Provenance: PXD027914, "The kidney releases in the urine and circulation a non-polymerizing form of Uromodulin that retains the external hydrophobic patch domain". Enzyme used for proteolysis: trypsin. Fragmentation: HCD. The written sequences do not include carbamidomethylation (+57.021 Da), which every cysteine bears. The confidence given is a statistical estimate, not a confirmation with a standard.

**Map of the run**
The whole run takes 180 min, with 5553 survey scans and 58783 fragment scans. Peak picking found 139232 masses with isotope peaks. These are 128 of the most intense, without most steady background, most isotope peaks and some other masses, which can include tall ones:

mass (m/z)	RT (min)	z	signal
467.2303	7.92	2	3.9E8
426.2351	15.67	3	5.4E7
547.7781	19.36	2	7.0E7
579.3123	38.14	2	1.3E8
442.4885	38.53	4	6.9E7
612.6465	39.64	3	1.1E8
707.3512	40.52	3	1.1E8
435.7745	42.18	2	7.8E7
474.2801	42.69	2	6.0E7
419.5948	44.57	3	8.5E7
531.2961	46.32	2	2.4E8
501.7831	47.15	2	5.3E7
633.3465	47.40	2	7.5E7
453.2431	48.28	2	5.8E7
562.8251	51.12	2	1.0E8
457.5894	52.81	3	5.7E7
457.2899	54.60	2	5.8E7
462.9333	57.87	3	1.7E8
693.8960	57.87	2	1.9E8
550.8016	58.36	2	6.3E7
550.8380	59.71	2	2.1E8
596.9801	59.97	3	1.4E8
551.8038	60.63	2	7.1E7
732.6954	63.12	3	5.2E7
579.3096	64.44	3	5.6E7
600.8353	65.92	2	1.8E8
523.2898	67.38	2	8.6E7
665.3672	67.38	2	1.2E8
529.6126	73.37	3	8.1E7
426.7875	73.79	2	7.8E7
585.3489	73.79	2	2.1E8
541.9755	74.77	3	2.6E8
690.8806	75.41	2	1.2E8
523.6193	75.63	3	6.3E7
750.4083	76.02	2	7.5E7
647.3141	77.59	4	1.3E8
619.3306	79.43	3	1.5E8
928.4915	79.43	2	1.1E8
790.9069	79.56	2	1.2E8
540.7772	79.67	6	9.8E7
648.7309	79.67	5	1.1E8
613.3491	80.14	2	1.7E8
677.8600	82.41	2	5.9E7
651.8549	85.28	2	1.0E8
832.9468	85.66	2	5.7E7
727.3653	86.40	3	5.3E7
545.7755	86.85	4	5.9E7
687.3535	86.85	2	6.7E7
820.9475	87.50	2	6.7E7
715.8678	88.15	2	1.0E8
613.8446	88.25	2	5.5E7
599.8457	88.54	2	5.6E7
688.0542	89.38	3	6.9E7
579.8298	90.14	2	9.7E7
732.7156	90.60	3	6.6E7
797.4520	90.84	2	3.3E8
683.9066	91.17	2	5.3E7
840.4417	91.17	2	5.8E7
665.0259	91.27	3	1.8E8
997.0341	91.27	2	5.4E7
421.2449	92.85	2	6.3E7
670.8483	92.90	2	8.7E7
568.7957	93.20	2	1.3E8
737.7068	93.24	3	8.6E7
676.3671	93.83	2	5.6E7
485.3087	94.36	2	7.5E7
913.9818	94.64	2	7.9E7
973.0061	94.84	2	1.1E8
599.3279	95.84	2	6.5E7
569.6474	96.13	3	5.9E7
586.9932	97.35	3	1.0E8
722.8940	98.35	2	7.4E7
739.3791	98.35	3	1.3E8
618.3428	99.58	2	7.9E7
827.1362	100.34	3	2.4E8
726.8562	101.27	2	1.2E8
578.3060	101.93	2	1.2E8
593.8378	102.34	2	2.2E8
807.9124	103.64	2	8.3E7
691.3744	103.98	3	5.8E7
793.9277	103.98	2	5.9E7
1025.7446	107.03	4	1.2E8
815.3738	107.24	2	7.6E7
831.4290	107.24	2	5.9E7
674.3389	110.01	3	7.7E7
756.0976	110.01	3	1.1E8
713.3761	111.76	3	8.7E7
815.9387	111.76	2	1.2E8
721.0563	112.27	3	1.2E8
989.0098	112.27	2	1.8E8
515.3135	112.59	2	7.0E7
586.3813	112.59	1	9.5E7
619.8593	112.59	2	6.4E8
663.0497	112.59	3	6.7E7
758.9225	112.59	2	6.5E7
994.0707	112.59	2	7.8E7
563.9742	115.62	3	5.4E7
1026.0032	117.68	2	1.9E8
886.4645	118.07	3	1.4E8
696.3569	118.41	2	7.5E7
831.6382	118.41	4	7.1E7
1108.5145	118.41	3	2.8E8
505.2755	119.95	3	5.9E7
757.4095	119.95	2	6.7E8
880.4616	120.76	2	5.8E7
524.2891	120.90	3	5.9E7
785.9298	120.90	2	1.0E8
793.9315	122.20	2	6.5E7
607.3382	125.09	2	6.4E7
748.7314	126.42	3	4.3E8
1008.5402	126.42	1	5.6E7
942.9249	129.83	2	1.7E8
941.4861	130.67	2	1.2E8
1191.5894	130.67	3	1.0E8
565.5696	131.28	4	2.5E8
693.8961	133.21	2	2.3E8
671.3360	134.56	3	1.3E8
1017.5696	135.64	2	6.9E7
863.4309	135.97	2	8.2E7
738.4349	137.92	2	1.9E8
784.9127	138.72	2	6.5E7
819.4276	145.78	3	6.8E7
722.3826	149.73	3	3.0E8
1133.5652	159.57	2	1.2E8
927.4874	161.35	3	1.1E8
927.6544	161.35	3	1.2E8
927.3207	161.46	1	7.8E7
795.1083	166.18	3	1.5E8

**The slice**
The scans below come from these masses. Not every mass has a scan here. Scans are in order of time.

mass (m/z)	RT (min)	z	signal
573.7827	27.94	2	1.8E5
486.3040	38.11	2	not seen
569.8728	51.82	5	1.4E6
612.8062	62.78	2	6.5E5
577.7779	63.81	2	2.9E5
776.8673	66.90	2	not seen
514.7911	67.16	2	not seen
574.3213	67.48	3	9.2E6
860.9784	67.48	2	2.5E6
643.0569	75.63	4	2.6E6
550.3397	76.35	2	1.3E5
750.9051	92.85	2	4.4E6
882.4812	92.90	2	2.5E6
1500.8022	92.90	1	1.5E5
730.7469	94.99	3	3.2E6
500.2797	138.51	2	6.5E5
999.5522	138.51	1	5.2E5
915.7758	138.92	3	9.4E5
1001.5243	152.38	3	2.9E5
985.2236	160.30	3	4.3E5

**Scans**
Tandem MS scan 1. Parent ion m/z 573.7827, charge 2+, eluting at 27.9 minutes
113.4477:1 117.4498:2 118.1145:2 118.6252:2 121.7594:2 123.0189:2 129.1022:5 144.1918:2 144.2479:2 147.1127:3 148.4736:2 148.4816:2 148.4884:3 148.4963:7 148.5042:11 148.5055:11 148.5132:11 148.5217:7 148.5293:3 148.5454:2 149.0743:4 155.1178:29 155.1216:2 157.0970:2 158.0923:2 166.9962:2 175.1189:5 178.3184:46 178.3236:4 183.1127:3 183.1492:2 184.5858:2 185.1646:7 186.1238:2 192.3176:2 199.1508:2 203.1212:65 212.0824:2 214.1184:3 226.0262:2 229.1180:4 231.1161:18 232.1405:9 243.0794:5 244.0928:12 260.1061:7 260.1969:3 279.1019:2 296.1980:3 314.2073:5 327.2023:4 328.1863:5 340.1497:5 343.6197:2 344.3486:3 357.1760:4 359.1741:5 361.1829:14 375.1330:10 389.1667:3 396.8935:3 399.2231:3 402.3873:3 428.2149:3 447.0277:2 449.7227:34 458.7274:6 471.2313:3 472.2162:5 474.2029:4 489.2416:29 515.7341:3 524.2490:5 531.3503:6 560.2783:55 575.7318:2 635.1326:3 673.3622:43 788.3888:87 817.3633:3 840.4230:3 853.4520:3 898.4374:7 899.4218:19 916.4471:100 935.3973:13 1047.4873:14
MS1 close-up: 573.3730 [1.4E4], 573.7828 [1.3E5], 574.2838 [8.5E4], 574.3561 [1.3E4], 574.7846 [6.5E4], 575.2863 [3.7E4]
Matched peaks:
916.4471 y8
788.3888 y7
203.1212 a2
560.2783 y5
673.3622 y6
449.7227 y8-H2O²⁺
489.2416 y4
899.4218 y8-NH3
231.1161 b2
361.1829 y3
1047.4873 y9
244.0928 internal QD
375.1330 internal MQD
232.1405 y2
260.1061 internal MQ
898.4374 y8-H2O
458.7274 y8²⁺
175.1189 y1
524.2490 y9²⁺
359.1741 b3
472.2162 y4-NH3
474.2029 b4
229.1180 internal DL
357.1760 internal QDL
515.7341 y9-NH3²⁺
471.2313 y4-H2O
428.2149 internal QDLA
158.0923 y1-NH3
Proposed sequence: VMQDLAQEGR (99%)

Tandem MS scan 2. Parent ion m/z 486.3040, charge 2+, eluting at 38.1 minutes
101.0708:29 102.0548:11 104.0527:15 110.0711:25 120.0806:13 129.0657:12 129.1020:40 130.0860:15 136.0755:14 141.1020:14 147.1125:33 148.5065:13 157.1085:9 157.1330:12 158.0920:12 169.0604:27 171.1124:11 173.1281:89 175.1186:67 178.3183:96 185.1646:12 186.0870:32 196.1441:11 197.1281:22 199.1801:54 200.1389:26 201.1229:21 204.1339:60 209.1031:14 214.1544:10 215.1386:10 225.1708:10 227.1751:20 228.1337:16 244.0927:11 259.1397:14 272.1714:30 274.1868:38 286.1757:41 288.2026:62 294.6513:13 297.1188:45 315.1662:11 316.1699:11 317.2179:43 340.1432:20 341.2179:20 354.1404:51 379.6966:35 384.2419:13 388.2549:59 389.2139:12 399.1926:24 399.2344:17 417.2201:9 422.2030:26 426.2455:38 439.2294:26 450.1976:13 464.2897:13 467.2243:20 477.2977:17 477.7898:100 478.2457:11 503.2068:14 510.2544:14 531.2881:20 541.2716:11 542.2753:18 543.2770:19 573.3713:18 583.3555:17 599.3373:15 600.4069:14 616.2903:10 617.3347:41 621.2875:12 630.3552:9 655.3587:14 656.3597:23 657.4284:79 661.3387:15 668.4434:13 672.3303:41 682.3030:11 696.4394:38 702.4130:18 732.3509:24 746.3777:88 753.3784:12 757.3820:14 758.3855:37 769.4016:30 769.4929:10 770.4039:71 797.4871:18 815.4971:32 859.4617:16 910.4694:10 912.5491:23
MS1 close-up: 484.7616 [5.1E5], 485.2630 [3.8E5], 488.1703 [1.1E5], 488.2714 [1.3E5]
Matched peaks:
477.7898 prec-NH3²⁺
204.1339 y2
388.2549 y4
317.2179 y3
129.1020 y1-H2O
147.1125 y1
815.4971 y8
702.4130 y7
797.4871 y8-H2O
477.2977 prec-H2O²⁺
130.0860 y1-NH3
Proposed sequence: RLSLNALGK (80%)
Likely interfering peptide: SINLDGPPR, charge 2, m/z 484.76; its peaks: y1 175.1186, b2 201.1229, y2 272.1714, b3 315.1662, y4 426.2455, y5 541.2716, b5 543.2770

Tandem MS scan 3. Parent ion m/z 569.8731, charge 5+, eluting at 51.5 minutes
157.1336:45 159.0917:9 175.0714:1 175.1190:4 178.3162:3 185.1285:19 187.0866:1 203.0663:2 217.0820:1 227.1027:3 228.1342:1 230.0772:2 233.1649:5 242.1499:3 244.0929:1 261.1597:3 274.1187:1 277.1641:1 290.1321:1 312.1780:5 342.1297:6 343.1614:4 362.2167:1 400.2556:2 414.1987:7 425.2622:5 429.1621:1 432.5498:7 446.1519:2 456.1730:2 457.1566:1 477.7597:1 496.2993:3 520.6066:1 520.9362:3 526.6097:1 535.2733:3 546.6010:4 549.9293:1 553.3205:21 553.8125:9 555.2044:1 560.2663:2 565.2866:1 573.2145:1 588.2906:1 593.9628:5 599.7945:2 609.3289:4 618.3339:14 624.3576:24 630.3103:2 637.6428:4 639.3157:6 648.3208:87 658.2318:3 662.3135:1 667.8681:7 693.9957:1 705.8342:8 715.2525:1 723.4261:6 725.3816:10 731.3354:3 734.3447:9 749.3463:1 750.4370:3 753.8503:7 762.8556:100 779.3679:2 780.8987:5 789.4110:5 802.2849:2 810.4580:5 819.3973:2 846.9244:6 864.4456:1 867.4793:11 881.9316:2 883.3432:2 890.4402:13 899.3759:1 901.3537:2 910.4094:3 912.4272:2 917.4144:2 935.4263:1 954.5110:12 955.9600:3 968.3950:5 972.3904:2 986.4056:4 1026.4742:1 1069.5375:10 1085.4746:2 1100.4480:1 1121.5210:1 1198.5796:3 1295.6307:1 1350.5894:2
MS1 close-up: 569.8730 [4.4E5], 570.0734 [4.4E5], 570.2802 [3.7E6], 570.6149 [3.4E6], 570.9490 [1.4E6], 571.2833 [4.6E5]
Matched peaks:
618.3339 y12²⁺
890.4402 y17²⁺
725.3816 y14²⁺
553.8125 y11²⁺
159.0917 Imm-W
667.8681 y13²⁺
846.9244 y16²⁺
780.8987 y15-NH3²⁺
593.9628 y17³⁺
789.4110 y15²⁺
233.1649 a2
637.6428 y18³⁺
609.3289 y12-H2O²⁺
750.4370 y7
955.9600 y18²⁺
261.1597 b2
731.3354 b7-H2O
881.9316 y17-NH3²⁺
400.2556 y4
917.4144 b8-H2O
749.3463 b7
662.3135 b6
935.4263 b8
526.6097 y15³⁺
Proposed sequence: IFSEQGSWMSDQDVEGGNKGHRPGVK (99%)

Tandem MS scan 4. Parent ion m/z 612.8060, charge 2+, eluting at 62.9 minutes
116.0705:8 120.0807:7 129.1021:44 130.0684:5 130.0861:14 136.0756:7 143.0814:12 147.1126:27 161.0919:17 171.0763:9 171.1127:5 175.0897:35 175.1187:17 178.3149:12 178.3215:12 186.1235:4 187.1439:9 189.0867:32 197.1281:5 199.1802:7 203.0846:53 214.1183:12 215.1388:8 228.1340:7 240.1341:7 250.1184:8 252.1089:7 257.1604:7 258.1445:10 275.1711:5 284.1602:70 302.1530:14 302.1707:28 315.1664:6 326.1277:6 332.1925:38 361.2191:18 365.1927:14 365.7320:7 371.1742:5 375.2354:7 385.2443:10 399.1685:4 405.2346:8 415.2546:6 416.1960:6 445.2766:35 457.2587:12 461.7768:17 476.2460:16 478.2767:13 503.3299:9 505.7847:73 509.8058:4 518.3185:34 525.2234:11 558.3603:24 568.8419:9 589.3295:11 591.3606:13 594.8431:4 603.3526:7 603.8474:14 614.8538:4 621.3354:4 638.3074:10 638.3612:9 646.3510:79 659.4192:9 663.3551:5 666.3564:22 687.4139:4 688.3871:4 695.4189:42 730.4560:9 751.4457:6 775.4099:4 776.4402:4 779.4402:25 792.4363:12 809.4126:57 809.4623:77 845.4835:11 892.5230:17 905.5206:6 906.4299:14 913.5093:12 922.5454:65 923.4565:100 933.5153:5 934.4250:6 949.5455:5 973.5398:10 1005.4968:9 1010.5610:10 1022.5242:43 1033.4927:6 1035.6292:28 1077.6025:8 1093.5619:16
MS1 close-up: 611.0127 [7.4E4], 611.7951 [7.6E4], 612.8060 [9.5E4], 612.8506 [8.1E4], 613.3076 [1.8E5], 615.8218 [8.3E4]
Matched peaks:
923.4565 y8
646.3510 y6
809.4126 y7
203.0846 b2
1022.5242 y9
175.0897 a2
361.2191 y3
175.1187 y1
476.2460 y4
1093.5619 y10
906.4299 y8-NH3
302.1530 b3
589.3295 y5
1005.4968 y9-NH3
136.0756 Imm-Y
257.1604 y2-NH3
315.1664 y6-NH3²⁺
416.1960 b4
399.1685 b4-NH3
Proposed sequence: MAVNYGLDSVR (99%)
Likely interfering peptide: STLLNHILGQK, charge 2, m/z 612.36; its peaks: y1 147.1126, b2 189.0867, y2 275.1711, b3 302.1707, y3 332.1925, b4 415.2546, y4 445.2766, y5 558.3603, b6 666.3564, y6 695.4189, b7 779.4402, y7 809.4623, b8 892.5230, y8 922.5454, b9 949.5455, y9 1035.6292, b10 1077.6025

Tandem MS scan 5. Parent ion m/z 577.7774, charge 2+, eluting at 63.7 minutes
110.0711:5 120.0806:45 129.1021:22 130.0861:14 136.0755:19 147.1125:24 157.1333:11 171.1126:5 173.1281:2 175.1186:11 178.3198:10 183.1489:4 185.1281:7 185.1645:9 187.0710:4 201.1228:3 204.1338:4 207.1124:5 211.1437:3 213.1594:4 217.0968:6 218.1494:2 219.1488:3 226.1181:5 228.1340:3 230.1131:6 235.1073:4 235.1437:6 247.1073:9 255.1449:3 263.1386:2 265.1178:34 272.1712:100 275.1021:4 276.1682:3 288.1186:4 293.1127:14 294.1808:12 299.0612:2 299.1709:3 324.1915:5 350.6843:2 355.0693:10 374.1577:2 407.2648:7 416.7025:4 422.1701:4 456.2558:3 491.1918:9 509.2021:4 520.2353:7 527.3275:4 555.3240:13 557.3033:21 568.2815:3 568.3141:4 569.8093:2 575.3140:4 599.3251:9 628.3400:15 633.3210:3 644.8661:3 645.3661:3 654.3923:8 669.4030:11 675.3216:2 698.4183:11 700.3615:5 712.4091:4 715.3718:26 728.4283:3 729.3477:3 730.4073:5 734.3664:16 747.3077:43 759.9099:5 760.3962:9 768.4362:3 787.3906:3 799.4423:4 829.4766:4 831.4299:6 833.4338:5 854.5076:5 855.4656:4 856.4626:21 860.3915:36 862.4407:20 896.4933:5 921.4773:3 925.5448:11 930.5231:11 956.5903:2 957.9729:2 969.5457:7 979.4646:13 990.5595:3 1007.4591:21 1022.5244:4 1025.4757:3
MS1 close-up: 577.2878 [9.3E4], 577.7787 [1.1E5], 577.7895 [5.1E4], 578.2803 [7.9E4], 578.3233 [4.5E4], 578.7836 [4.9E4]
Matched peaks:
272.1712 y2
120.0806 Imm-F
265.1178 a2
715.3718 y7
557.3033 y5
862.4407 y8
136.0755 Imm-Y
628.3400 y6
293.1127 b2
175.1186 y1
275.1021 b2-H2O
509.2021 b4-H2O
422.1701 b3-H2O
255.1449 y2-NH3
Proposed sequence: EYFSAGLDPR (99%)

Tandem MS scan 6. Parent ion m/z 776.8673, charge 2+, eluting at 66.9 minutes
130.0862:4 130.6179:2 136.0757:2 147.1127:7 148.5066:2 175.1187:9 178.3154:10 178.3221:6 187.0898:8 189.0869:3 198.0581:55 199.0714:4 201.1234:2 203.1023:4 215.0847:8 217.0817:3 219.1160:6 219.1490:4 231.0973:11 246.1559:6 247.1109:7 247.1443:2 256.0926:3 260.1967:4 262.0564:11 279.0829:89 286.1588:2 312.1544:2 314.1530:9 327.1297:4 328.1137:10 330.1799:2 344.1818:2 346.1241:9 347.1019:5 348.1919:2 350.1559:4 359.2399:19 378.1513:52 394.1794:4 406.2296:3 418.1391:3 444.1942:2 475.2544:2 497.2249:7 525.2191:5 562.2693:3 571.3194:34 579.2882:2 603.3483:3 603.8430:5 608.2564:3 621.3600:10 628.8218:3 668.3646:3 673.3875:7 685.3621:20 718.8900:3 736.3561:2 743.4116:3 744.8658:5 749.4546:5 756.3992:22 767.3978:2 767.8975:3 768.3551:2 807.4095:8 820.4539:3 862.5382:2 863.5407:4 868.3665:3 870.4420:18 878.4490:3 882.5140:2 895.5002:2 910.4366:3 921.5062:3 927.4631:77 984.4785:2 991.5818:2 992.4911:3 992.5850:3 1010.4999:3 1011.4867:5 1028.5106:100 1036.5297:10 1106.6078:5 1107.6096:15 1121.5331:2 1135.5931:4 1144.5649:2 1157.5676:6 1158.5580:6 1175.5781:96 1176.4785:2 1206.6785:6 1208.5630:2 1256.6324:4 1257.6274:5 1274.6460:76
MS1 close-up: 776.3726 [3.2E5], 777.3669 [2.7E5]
Matched peaks:
1028.5106 y10
1175.5781 y11
279.0829 b2
927.4631 y9
1274.6460 y12
378.1513 b3
571.3194 y5
756.3992 y7
685.3621 y6
359.2399 y3
870.4420 y8
175.1187 y1
314.1530 b3-CH4SO
215.0847 b2-CH4SO
247.1109 internal M(ox)V
497.2249 a4
1158.5580 y11-NH3
246.1559 y2
1157.5676 y11-H2O
219.1160 internal M(ox)V-CO
1257.6274 y12-NH3
525.2191 b4
1011.4867 y10-NH3
744.8658 prec-CH4SO²⁺
327.1297 internal NPD
219.1490 internal VF-CO
1256.6324 y12-H2O
394.1794 internal M(ox)VF
350.1559 a3
910.4366 y9-NH3
1010.4999 y10-H2O
868.3665 b8
562.2693 b5-CH4SO
608.2564 b5-H2O
628.8218 y12-H2O²⁺
348.1919 internal VFT
768.3551 prec-NH3²⁺
330.1799 internal VFT-H2O
579.2882 y11-H2O²⁺
1176.4785 b11-H2O
247.1443 internal VF
Proposed sequence: MM(ox)VFTGNANPDLAR (75%); or M(ox)MVFTGNANPDLAR (25%)
The peaks do not settle the modification site.

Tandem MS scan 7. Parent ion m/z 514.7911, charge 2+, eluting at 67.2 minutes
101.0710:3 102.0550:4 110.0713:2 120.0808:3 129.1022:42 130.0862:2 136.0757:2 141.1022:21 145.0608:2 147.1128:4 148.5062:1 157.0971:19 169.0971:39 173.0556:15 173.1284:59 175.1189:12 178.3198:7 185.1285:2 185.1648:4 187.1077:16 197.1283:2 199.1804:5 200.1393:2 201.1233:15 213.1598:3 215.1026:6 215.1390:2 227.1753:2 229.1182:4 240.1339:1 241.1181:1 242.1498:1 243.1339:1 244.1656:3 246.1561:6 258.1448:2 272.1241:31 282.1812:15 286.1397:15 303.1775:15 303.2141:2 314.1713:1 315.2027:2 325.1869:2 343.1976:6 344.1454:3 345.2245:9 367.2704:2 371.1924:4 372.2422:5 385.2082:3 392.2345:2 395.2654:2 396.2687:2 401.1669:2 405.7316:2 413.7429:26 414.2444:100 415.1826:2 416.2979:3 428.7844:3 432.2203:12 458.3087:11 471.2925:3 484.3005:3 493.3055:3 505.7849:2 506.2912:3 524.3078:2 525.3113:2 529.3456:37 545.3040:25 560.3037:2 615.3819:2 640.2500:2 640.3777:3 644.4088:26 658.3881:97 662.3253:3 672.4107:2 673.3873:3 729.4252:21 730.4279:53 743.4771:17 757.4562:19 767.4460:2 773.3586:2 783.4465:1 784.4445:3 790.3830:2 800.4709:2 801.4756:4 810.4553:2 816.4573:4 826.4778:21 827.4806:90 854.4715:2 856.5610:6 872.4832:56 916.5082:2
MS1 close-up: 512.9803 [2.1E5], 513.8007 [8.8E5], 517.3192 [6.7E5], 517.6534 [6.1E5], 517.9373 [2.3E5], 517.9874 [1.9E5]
Matched peaks:
658.3881 y6
872.4832 y8
129.1022 a2
529.3456 y5
272.1241 b3
157.0971 b2
757.4562 y7
175.1189 y1
458.3087 y4
345.2245 y3
343.1976 a4
246.1561 y2
371.1924 b4
102.0550 Imm-E
640.3777 y6-H2O
344.1454 internal DVE
506.2912 prec-H2O²⁺ iso1
415.1826 internal DVEA
505.7849 prec-H2O²⁺
314.1713 internal VDV
Proposed sequence: GVDVEAIVAR (75%); or GVDVEALVAR (25%)
I/L variants: identical fragment masses.

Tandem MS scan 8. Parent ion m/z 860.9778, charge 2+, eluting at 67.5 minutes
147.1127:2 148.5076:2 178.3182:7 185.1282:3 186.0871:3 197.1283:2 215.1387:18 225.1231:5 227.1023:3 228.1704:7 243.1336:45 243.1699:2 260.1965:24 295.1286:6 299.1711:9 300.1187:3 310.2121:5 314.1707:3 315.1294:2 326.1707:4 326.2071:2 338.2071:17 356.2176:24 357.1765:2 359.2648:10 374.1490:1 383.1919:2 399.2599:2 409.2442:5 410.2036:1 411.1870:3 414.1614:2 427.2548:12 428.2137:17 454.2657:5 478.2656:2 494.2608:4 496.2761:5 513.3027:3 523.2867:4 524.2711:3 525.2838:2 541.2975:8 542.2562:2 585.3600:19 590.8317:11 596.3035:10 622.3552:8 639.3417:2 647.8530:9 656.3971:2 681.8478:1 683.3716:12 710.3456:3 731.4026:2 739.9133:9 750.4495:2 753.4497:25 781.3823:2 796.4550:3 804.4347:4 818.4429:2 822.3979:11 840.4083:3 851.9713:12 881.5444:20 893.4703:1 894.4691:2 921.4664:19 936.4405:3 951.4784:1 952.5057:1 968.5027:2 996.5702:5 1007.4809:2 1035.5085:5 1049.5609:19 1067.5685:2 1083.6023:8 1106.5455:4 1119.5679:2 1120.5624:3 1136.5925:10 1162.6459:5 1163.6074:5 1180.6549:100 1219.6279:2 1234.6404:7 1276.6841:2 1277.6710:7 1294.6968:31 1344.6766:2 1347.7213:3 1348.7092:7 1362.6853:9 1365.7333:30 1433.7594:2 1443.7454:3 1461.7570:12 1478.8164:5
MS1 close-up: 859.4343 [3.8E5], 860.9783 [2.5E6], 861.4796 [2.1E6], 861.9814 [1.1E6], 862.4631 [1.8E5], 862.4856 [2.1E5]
Matched peaks:
1180.6549 y11
243.1336 b2
1294.6968 y12
1365.7333 y13
753.4497 y7
356.2176 b3
260.1965 y2
881.5444 y8
585.3600 y5
215.1387 a2
428.2137 internal PSDK
338.2071 b3-H2O
1461.7570 b14
851.9713 prec-H2O²⁺
427.2548 b4
683.3716 y13²⁺
590.8317 y11²⁺
822.3979 b8-H2O
359.2648 y3
596.3035 internal PSDKPA
1136.5925 b11
647.8530 y12²⁺
299.1711 internal IAN
739.9133 y14²⁺
1362.6853 b13
541.2975 b5
622.3552 internal PAPEVK
1083.6023 y10
1277.6710 y12-NH3
228.1704 internal VK
1348.7092 y13-NH3
1478.8164 y14
225.1231 b2-H2O
454.2657 internal PEVK
409.2442 b4-H2O
996.5702 y9
1162.6459 y11-H2O
494.2608 internal PAPEV
326.1707 internal PEV
523.2867 b5-H2O
227.1023 internal PE
185.1282 internal IA
300.1187 internal PSD
840.4083 b8
796.4550 y15²⁺
524.2711 b5-NH3
186.0871 internal AN
1443.7454 b14-H2O
1347.7213 y13-H2O
1120.5624 b11-NH3 iso1
513.3027 a5
968.5027 b9
243.1699 y2-NH3
656.3971 y6
1344.6766 b13-H2O
1119.5679 b11-NH3
1276.6841 y12-H2O
399.2599 a4
414.1614 internal NPSD
639.3417 y12-NH3²⁺
731.4026 y14-NH3²⁺
1433.7594 a14
681.8478 b13²⁺
951.4784 b9-NH3
Proposed sequence: ELIANPSDKPAPEVKI (99%)

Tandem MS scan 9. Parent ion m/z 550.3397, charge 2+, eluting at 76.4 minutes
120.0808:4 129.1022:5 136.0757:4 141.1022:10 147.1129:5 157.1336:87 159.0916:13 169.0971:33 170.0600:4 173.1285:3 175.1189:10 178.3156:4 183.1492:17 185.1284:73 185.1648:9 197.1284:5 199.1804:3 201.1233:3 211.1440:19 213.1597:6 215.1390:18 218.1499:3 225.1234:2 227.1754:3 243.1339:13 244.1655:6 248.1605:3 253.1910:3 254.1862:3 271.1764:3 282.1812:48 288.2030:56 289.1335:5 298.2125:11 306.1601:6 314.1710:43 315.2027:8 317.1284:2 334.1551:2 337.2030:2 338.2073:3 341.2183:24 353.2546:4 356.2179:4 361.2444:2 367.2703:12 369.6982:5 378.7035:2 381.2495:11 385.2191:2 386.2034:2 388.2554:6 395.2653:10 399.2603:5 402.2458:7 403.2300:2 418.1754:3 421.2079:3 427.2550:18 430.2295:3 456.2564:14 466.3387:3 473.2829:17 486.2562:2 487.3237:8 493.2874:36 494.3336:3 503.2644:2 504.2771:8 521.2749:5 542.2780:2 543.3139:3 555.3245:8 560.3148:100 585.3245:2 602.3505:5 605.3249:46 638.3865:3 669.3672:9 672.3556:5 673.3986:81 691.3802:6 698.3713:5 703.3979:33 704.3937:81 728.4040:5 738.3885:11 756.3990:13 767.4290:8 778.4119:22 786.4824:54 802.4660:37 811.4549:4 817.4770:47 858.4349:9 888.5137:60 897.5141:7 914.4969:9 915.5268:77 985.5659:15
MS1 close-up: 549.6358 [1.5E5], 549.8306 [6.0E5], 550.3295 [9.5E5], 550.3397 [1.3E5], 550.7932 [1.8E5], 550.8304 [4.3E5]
Matched peaks:
157.1336 a2
185.1284 b2
802.4660 y8
703.3979 y7
298.2125 b3
487.3237 y5
244.1655 y5²⁺
388.2554 y4
602.3505 y6
129.1022 y1-H2O
147.1129 y1
218.1499 y2
201.1233 y2-NH3
585.3245 y6-NH3
Proposed sequence: ALIVTDVGLAK (99%)
Likely interfering peptide: LPAIVTTDLR, charge 2, m/z 549.83; its peaks: y1 175.1189, b2 211.1440, b3 282.1812, y2 288.2030, b4 395.2653, y3 403.2300, b5 494.3336, y4 504.2771, y5 605.3249, y6 704.3937, b8 811.4549, y7 817.4770, y8 888.5137, y9 985.5659

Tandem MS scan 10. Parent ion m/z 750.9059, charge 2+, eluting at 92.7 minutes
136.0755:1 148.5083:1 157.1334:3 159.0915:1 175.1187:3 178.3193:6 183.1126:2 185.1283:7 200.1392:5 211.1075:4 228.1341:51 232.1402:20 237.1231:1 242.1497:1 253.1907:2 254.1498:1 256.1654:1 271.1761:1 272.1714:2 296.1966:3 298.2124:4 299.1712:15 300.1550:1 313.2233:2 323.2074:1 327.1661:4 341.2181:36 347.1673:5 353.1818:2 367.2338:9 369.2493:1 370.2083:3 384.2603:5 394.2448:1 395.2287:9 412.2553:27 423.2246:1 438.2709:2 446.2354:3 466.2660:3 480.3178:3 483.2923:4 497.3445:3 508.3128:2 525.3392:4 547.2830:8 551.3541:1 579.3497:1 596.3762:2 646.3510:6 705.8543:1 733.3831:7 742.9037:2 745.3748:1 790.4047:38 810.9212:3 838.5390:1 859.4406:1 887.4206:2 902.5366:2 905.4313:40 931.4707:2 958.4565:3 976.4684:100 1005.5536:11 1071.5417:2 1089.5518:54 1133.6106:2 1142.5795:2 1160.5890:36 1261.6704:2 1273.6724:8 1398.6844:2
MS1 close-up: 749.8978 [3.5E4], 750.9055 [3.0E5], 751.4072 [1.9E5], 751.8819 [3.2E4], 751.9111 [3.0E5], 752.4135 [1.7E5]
Matched peaks:
976.4684 y10
1089.5518 y11
228.1341 b2
905.4313 y9
790.4047 y8
1160.5890 y12
341.2181 b3
412.2553 b4
232.1402 y2
299.1712 internal NLA
395.2287 b4-NH3
547.2830 y5
1273.6724 y13
733.3831 y7
185.1283 internal LA
646.3510 y6
384.2603 a4
347.1673 y3
200.1392 a2
298.2124 internal LAI
525.3392 b5
211.1075 b2-NH3
958.4565 y10-H2O
157.1334 internal LA-CO
175.1187 y1
446.2354 y4
497.3445 a5
508.3128 b5-NH3
1071.5417 y11-H2O
887.4206 y9-H2O
1142.5795 y12-H2O
596.3762 b6
313.2233 a3
394.2448 b4-H2O
323.2074 b3-H2O
579.3497 b6-NH3
369.2493 internal LAIA
300.1550 internal IAD
256.1654 internal AIA
Proposed sequence: LNLAIADGSVTVDGR (99%)

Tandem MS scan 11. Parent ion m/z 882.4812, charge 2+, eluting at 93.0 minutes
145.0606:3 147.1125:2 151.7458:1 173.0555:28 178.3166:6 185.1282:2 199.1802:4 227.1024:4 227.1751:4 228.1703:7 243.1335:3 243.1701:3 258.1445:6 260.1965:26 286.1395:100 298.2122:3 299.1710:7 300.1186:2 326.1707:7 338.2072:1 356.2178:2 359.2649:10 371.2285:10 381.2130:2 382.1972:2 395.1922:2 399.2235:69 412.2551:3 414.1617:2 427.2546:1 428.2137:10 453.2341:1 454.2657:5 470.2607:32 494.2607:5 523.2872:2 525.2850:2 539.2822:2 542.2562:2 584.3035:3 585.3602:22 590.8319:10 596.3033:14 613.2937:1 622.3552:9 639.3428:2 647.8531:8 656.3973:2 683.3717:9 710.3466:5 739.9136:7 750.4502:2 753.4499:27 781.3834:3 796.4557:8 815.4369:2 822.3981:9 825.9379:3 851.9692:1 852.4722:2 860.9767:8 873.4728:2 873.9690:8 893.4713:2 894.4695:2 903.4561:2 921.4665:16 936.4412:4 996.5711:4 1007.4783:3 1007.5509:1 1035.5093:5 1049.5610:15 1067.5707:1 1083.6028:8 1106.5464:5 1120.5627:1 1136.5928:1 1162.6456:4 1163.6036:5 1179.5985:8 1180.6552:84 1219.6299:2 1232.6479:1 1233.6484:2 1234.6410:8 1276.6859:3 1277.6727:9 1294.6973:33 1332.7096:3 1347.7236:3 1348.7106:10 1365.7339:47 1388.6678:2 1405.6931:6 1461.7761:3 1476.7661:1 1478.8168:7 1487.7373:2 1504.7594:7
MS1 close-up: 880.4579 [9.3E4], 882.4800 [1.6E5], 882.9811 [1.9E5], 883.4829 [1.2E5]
Against scan 8, this peptide measures about 43.01 Da heavier. Recurring here: that scan's y11²⁺, y12, y12²⁺, y13, y13²⁺, y14, y14²⁺ and y15²⁺. Moved by the same mass: that scan's b2 to 286.1395, b3 to 399.2235, b4 to 470.2607, b5 to 584.3035, b11 to 1179.5985.
Matched peaks:
286.1395 b2
1180.6552 y11
399.2235 b3
1365.7339 y13
1294.6973 y12
470.2607 b4
173.0555 b1
753.4499 y7
260.1965 y2
585.3602 y5
596.3033 internal PSDKPA
590.8319 y11²⁺
428.2137 internal PSDK
1348.7106 y13-NH3
371.2285 a3
359.2649 y3
683.3717 y13²⁺
622.3552 internal PAPEVK
1277.6727 y12-NH3
796.4557 y15²⁺
647.8531 y12²⁺
1179.5985 b11
873.9690 prec-NH3²⁺
1083.6028 y10
1504.7594 b14
228.1703 internal VK
739.9136 y14²⁺
299.1710 internal IAN
326.1707 internal PEV
1478.8168 y14
258.1445 a2
1405.6931 b13
494.2607 internal PAPEV
454.2657 internal PEVK
996.5711 y9
227.1751 internal LI
227.1024 internal PE
199.1802 internal LI-CO
1162.6456 y11-H2O
412.2551 internal LIAN
243.1701 y2-NH3
298.2122 internal LIA
145.0606 a1
1347.7236 y13-H2O
584.3035 b5
1276.6859 y12-H2O
300.1186 internal PSD
656.3973 y6
395.1922 internal PAPE
414.1617 internal NPSD
381.2130 b3-H2O
1487.7373 b14-NH3
1388.6678 b13-NH3
873.4728 prec-H2O²⁺
185.1282 internal IA
639.3428 y12-NH3²⁺
1476.7661 a14
Proposed sequence: (carb)-ELIANPSDKPAPEVKI (90%)

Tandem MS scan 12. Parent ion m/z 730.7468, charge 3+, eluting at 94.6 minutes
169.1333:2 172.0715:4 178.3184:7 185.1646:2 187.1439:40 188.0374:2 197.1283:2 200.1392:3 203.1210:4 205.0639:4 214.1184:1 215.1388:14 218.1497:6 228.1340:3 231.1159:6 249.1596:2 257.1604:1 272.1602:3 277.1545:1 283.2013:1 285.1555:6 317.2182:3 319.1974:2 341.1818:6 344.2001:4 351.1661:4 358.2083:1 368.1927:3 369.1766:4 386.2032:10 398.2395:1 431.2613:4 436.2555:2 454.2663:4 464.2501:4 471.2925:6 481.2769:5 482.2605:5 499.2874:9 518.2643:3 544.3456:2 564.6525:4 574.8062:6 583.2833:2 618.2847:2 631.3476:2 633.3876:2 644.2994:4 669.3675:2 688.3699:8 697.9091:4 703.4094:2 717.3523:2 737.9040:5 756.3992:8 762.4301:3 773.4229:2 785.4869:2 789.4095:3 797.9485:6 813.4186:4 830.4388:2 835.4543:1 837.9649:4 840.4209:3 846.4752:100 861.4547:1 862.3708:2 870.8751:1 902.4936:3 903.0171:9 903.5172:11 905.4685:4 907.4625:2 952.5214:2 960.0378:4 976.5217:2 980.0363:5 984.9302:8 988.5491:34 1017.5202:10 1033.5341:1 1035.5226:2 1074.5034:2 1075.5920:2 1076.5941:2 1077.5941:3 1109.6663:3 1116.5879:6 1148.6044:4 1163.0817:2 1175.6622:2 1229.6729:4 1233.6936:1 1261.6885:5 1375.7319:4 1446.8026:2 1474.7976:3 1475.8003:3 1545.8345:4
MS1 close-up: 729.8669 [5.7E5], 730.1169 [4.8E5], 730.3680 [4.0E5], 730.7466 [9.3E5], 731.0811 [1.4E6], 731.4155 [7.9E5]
Matched peaks:
846.4752 y16²⁺
187.1439 a2
988.5491 y19²⁺
215.1388 b2
903.5172 y17²⁺ iso1
386.2032 b4
499.2874 b5
903.0171 y17²⁺
218.1497 y2
285.1555 internal LGN
797.9485 y15²⁺
471.2925 a5
980.0363 y19-NH3²⁺
482.2605 b5-NH3
481.2769 b5-H2O
369.1766 b4-NH3
431.2613 y4
960.0378 y18²⁺
697.9091 y13²⁺
172.0715 internal GN
837.9649 y16-NH3²⁺
228.1340 internal NL
272.1602 b3
317.2182 y3
762.4301 y14²⁺
1109.6663 y11
368.1927 b4-H2O
200.1392 y2-H2O
583.2833 internal PAEER
785.4869 y8
544.3456 y5
197.1283 b2-H2O
633.3876 y12²⁺
358.2083 a4
214.1184 internal NV
398.2395 internal LGNL
Proposed sequence: TLGNLPAEERPQVGALINVAK (99%)

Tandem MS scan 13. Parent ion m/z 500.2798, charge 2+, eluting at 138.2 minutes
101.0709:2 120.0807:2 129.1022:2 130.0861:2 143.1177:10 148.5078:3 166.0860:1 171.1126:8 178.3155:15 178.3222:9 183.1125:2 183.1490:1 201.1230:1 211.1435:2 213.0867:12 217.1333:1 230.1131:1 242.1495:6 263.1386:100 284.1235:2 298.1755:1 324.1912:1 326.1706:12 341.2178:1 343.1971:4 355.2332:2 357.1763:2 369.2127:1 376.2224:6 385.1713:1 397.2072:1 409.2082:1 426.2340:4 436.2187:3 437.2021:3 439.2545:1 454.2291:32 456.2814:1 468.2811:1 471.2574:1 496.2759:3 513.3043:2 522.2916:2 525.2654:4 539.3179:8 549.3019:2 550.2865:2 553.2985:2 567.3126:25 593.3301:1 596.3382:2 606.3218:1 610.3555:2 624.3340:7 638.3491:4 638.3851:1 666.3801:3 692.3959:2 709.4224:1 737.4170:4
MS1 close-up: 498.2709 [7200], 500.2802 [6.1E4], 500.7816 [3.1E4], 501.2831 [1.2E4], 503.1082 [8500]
Matched peaks:
263.1386 y2
454.2291 internal PDLQ
567.3126 internal PDLQL
213.0867 internal PD
326.1706 internal PDL
143.1177 a2
171.1126 b2
624.3340 b6
376.2224 y3
242.1495 internal LQ
737.4170 b7
496.2759 b5
120.0807 Imm-F
284.1235 internal APD
596.3382 a6
211.1435 internal LP
101.0709 Imm-Q
355.2332 internal LQL
357.1763 internal DLQ
166.0860 y1
183.1490 internal LP-CO
709.4224 a7
397.2072 internal APDL
468.2811 a5
606.3218 b6-H2O
Proposed sequence: VAPDLQLPF (99%)

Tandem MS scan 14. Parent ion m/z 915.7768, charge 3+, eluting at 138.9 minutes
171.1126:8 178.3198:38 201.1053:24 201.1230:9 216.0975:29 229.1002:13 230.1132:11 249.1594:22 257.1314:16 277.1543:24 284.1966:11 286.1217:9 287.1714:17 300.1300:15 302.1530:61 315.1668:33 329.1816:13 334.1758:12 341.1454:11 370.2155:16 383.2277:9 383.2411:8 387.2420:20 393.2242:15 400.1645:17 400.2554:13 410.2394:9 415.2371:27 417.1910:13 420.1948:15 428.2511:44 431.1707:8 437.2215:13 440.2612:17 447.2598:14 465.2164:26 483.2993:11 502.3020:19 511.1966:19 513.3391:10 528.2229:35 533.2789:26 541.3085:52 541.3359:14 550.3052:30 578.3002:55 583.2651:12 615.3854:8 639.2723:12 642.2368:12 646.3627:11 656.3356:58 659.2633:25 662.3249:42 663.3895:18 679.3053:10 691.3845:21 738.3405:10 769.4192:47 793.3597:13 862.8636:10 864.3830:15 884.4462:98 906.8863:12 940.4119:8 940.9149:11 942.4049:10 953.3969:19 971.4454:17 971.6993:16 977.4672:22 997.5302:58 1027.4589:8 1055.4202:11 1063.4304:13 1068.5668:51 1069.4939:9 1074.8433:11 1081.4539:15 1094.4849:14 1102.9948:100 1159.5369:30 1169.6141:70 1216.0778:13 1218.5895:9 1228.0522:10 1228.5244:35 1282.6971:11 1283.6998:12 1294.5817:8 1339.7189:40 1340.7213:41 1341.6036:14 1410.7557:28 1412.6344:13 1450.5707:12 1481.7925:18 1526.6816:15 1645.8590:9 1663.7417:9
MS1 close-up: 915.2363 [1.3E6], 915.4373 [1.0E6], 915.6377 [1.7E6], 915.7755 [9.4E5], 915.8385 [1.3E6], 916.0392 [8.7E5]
Matched peaks:
1102.9948 y19²⁺
428.2511 b5
662.3249 y6
1228.5244 y10
315.1668 b4
1159.5369 y20²⁺
216.0975 b3
953.3969 y8
287.1714 a4
393.2242 y3
1526.6816 y13
1081.4539 y9
1094.4849 y19-NH3²⁺
541.3359 b6
1341.6036 y11
793.3597 y7
400.2554 a5
1412.6344 y12
1216.0778 y21²⁺
284.1966 internal AVL
940.9149 y16²⁺ iso1
513.3391 a6
679.3053 internal PLDSEH
1663.7417 y14
410.2394 b5-H2O
286.1217 internal MPG
940.4119 y16²⁺
Proposed sequence: SGAVLLPLDSEHNAIFQCMPGDFAR (99%)

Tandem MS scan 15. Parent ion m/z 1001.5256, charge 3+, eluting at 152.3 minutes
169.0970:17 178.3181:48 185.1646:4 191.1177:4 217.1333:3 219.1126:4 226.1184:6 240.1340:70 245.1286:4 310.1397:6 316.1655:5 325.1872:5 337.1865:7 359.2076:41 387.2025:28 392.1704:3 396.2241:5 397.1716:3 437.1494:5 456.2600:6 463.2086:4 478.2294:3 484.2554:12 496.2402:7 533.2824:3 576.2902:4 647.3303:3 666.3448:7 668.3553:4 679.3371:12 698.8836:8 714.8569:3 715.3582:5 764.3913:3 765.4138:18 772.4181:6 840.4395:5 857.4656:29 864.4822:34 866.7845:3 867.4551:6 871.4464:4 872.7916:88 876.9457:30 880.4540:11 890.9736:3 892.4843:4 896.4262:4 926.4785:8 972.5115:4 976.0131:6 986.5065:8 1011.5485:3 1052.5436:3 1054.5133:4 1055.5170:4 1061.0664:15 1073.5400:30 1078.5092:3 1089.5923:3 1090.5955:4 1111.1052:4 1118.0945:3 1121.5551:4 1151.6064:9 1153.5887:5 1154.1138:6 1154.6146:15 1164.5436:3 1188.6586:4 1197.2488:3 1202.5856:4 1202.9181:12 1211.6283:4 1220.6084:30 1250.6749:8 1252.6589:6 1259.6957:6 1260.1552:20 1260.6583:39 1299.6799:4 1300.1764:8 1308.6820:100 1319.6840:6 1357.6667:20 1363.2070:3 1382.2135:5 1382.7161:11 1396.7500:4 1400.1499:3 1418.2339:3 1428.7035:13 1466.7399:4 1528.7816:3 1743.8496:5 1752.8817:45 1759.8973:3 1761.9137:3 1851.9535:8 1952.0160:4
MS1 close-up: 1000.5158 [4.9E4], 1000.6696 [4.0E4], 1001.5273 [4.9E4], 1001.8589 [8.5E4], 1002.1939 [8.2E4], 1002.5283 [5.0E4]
Matched peaks:
1308.6820 y25²⁺
240.1340 b3
1752.8817 y16
359.2076 a4
1260.6583 y24²⁺ iso1
1073.5400 y10
876.9457 y16²⁺
1220.6084 y11
857.4656 y8
387.2025 b4
1260.1552 y24²⁺
1357.6667 y12
169.0970 b2
1061.0664 y20²⁺
1154.6146 y22²⁺ iso1
1428.7035 y13
679.3371 y12²⁺
484.2554 b5
1382.7161 y26²⁺ iso1
1151.6064 b12
1250.6749 b13
1300.1764 y25-NH3²⁺
986.5065 y9
1851.9535 y17
926.4785 y17²⁺
496.2402 internal PPDSV
1154.1138 y22²⁺
976.0131 y18²⁺
456.2600 a5
310.1397 internal PPD
226.1184 internal PQ
325.1872 internal VPQ
715.3582 y13²⁺ iso1
316.1655 internal AFP
840.4395 y8-NH3
396.2241 internal PQVA
1382.2135 y26²⁺
463.2086 y4
191.1177 internal AF-CO
1211.6283 y23²⁺
219.1126 internal AF
1299.6799 y25-H2O²⁺
576.2902 y5
245.1286 internal FP
397.1716 internal PPDS
764.3913 y14²⁺
217.1333 internal FP-CO
1052.5436 b11
647.3303 y6
533.2824 internal PQVAH
392.1704 y3
714.8569 y13²⁺
Proposed sequence: PAAFPPDSVGLVVPQVAHFSEPLALACGR (99%)

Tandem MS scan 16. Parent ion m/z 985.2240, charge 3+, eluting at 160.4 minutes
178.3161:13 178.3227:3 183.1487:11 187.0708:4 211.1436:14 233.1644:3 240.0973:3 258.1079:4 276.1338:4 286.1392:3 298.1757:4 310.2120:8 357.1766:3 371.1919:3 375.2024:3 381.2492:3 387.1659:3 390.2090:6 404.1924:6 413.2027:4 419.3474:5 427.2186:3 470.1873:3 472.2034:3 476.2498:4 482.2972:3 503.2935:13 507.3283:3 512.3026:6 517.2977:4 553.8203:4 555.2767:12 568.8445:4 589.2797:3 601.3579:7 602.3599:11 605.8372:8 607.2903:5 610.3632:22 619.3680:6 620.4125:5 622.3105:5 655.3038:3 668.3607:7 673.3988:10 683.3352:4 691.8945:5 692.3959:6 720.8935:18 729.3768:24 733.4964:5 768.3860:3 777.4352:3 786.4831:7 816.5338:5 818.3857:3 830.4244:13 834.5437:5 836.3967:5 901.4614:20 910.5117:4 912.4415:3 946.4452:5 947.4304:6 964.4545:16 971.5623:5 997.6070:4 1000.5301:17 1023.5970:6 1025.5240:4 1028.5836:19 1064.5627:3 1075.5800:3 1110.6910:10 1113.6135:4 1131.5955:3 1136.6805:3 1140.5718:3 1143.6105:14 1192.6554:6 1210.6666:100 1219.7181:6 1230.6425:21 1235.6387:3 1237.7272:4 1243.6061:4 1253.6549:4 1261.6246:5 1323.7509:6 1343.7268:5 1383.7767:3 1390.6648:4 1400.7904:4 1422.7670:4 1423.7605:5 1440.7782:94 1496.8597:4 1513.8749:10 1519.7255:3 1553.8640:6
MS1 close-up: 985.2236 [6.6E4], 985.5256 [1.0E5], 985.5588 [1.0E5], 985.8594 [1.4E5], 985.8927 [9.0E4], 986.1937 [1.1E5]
Matched peaks:
1440.7782 y14
610.3632 b11-H2O²⁺
1230.6425 y12
1028.5836 y10
720.8935 y14²⁺
1143.6105 y11
211.1436 internal LP
503.2935 y4
183.1487 internal LP-CO
602.3599 y5
673.3988 y6
1513.8749 b13
786.4831 y7
1219.7181 b11-H2O
404.1924 b3
619.3680 b11²⁺
512.3026 b9²⁺
390.2090 y3
1023.5970 b9
692.3959 b12-H2O²⁺ iso1
1553.8640 y15
1423.7605 y14-NH3
1343.7268 y13
691.8945 b12-H2O²⁺
620.4125 internal PKPALL
971.5623 y9
1496.8597 b13-NH3
568.8445 b10²⁺
1400.7904 b12
1422.7670 y14-H2O
910.5117 b8
413.2027 internal PLSD
276.1338 b2
1237.7272 b11
298.1757 internal PLS
1136.6805 b10
1075.5800 b20-H2O²⁺
387.1659 b3-NH3
777.4352 y15²⁺
1383.7767 b12-NH3
507.3283 internal PKPAL
Proposed sequence: QFQPKPALLLTYLPLSDGGQLAVLNTR (99%)
Likely interfering peptide: FINTMTQQPTVEQLIPLVATPDQELK, charge 3, m/z 985.53; its peaks: b3 375.2024, b4 476.2498, y4 517.2977, b5 607.2903, y6 729.3768, y7 830.4244, b7 836.3967, y8 901.4614, b8 964.4545, y9 1000.5301, y10 1113.6135, y11 1210.6666, b11 1261.6246, y12 1323.7509, b12 1390.6648

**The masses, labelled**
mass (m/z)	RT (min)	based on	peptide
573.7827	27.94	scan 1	VMQDLAQEGR
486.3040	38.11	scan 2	RLSLNALGK (uncertain)
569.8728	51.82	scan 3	IFSEQGSWMSDQDVEGGNKGHRPGVK
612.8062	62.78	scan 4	MAVNYGLDSVR
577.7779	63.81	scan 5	EYFSAGLDPR
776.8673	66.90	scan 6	MM(ox)VFTGNANPDLAR (site uncertain)
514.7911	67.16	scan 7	GVDVEAIVAR (I or L uncertain)
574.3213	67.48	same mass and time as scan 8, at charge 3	ELIANPSDKPAPEVKI
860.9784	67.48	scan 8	ELIANPSDKPAPEVKI
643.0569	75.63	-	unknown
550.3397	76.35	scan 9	ALIVTDVGLAK
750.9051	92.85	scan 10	LNLAIADGSVTVDGR
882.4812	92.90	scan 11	(carb)-ELIANPSDKPAPEVKI
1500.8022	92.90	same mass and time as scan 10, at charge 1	LNLAIADGSVTVDGR
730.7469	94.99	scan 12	TLGNLPAEERPQVGALINVAK
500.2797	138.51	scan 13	VAPDLQLPF
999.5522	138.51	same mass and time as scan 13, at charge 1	VAPDLQLPF
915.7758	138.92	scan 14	SGAVLLPLDSEHNAIFQCMPGDFAR
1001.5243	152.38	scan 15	PAAFPPDSVGLVVPQVAHFSEPLALACGR
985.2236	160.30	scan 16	QFQPKPALLLTYLPLSDGGQLAVLNTR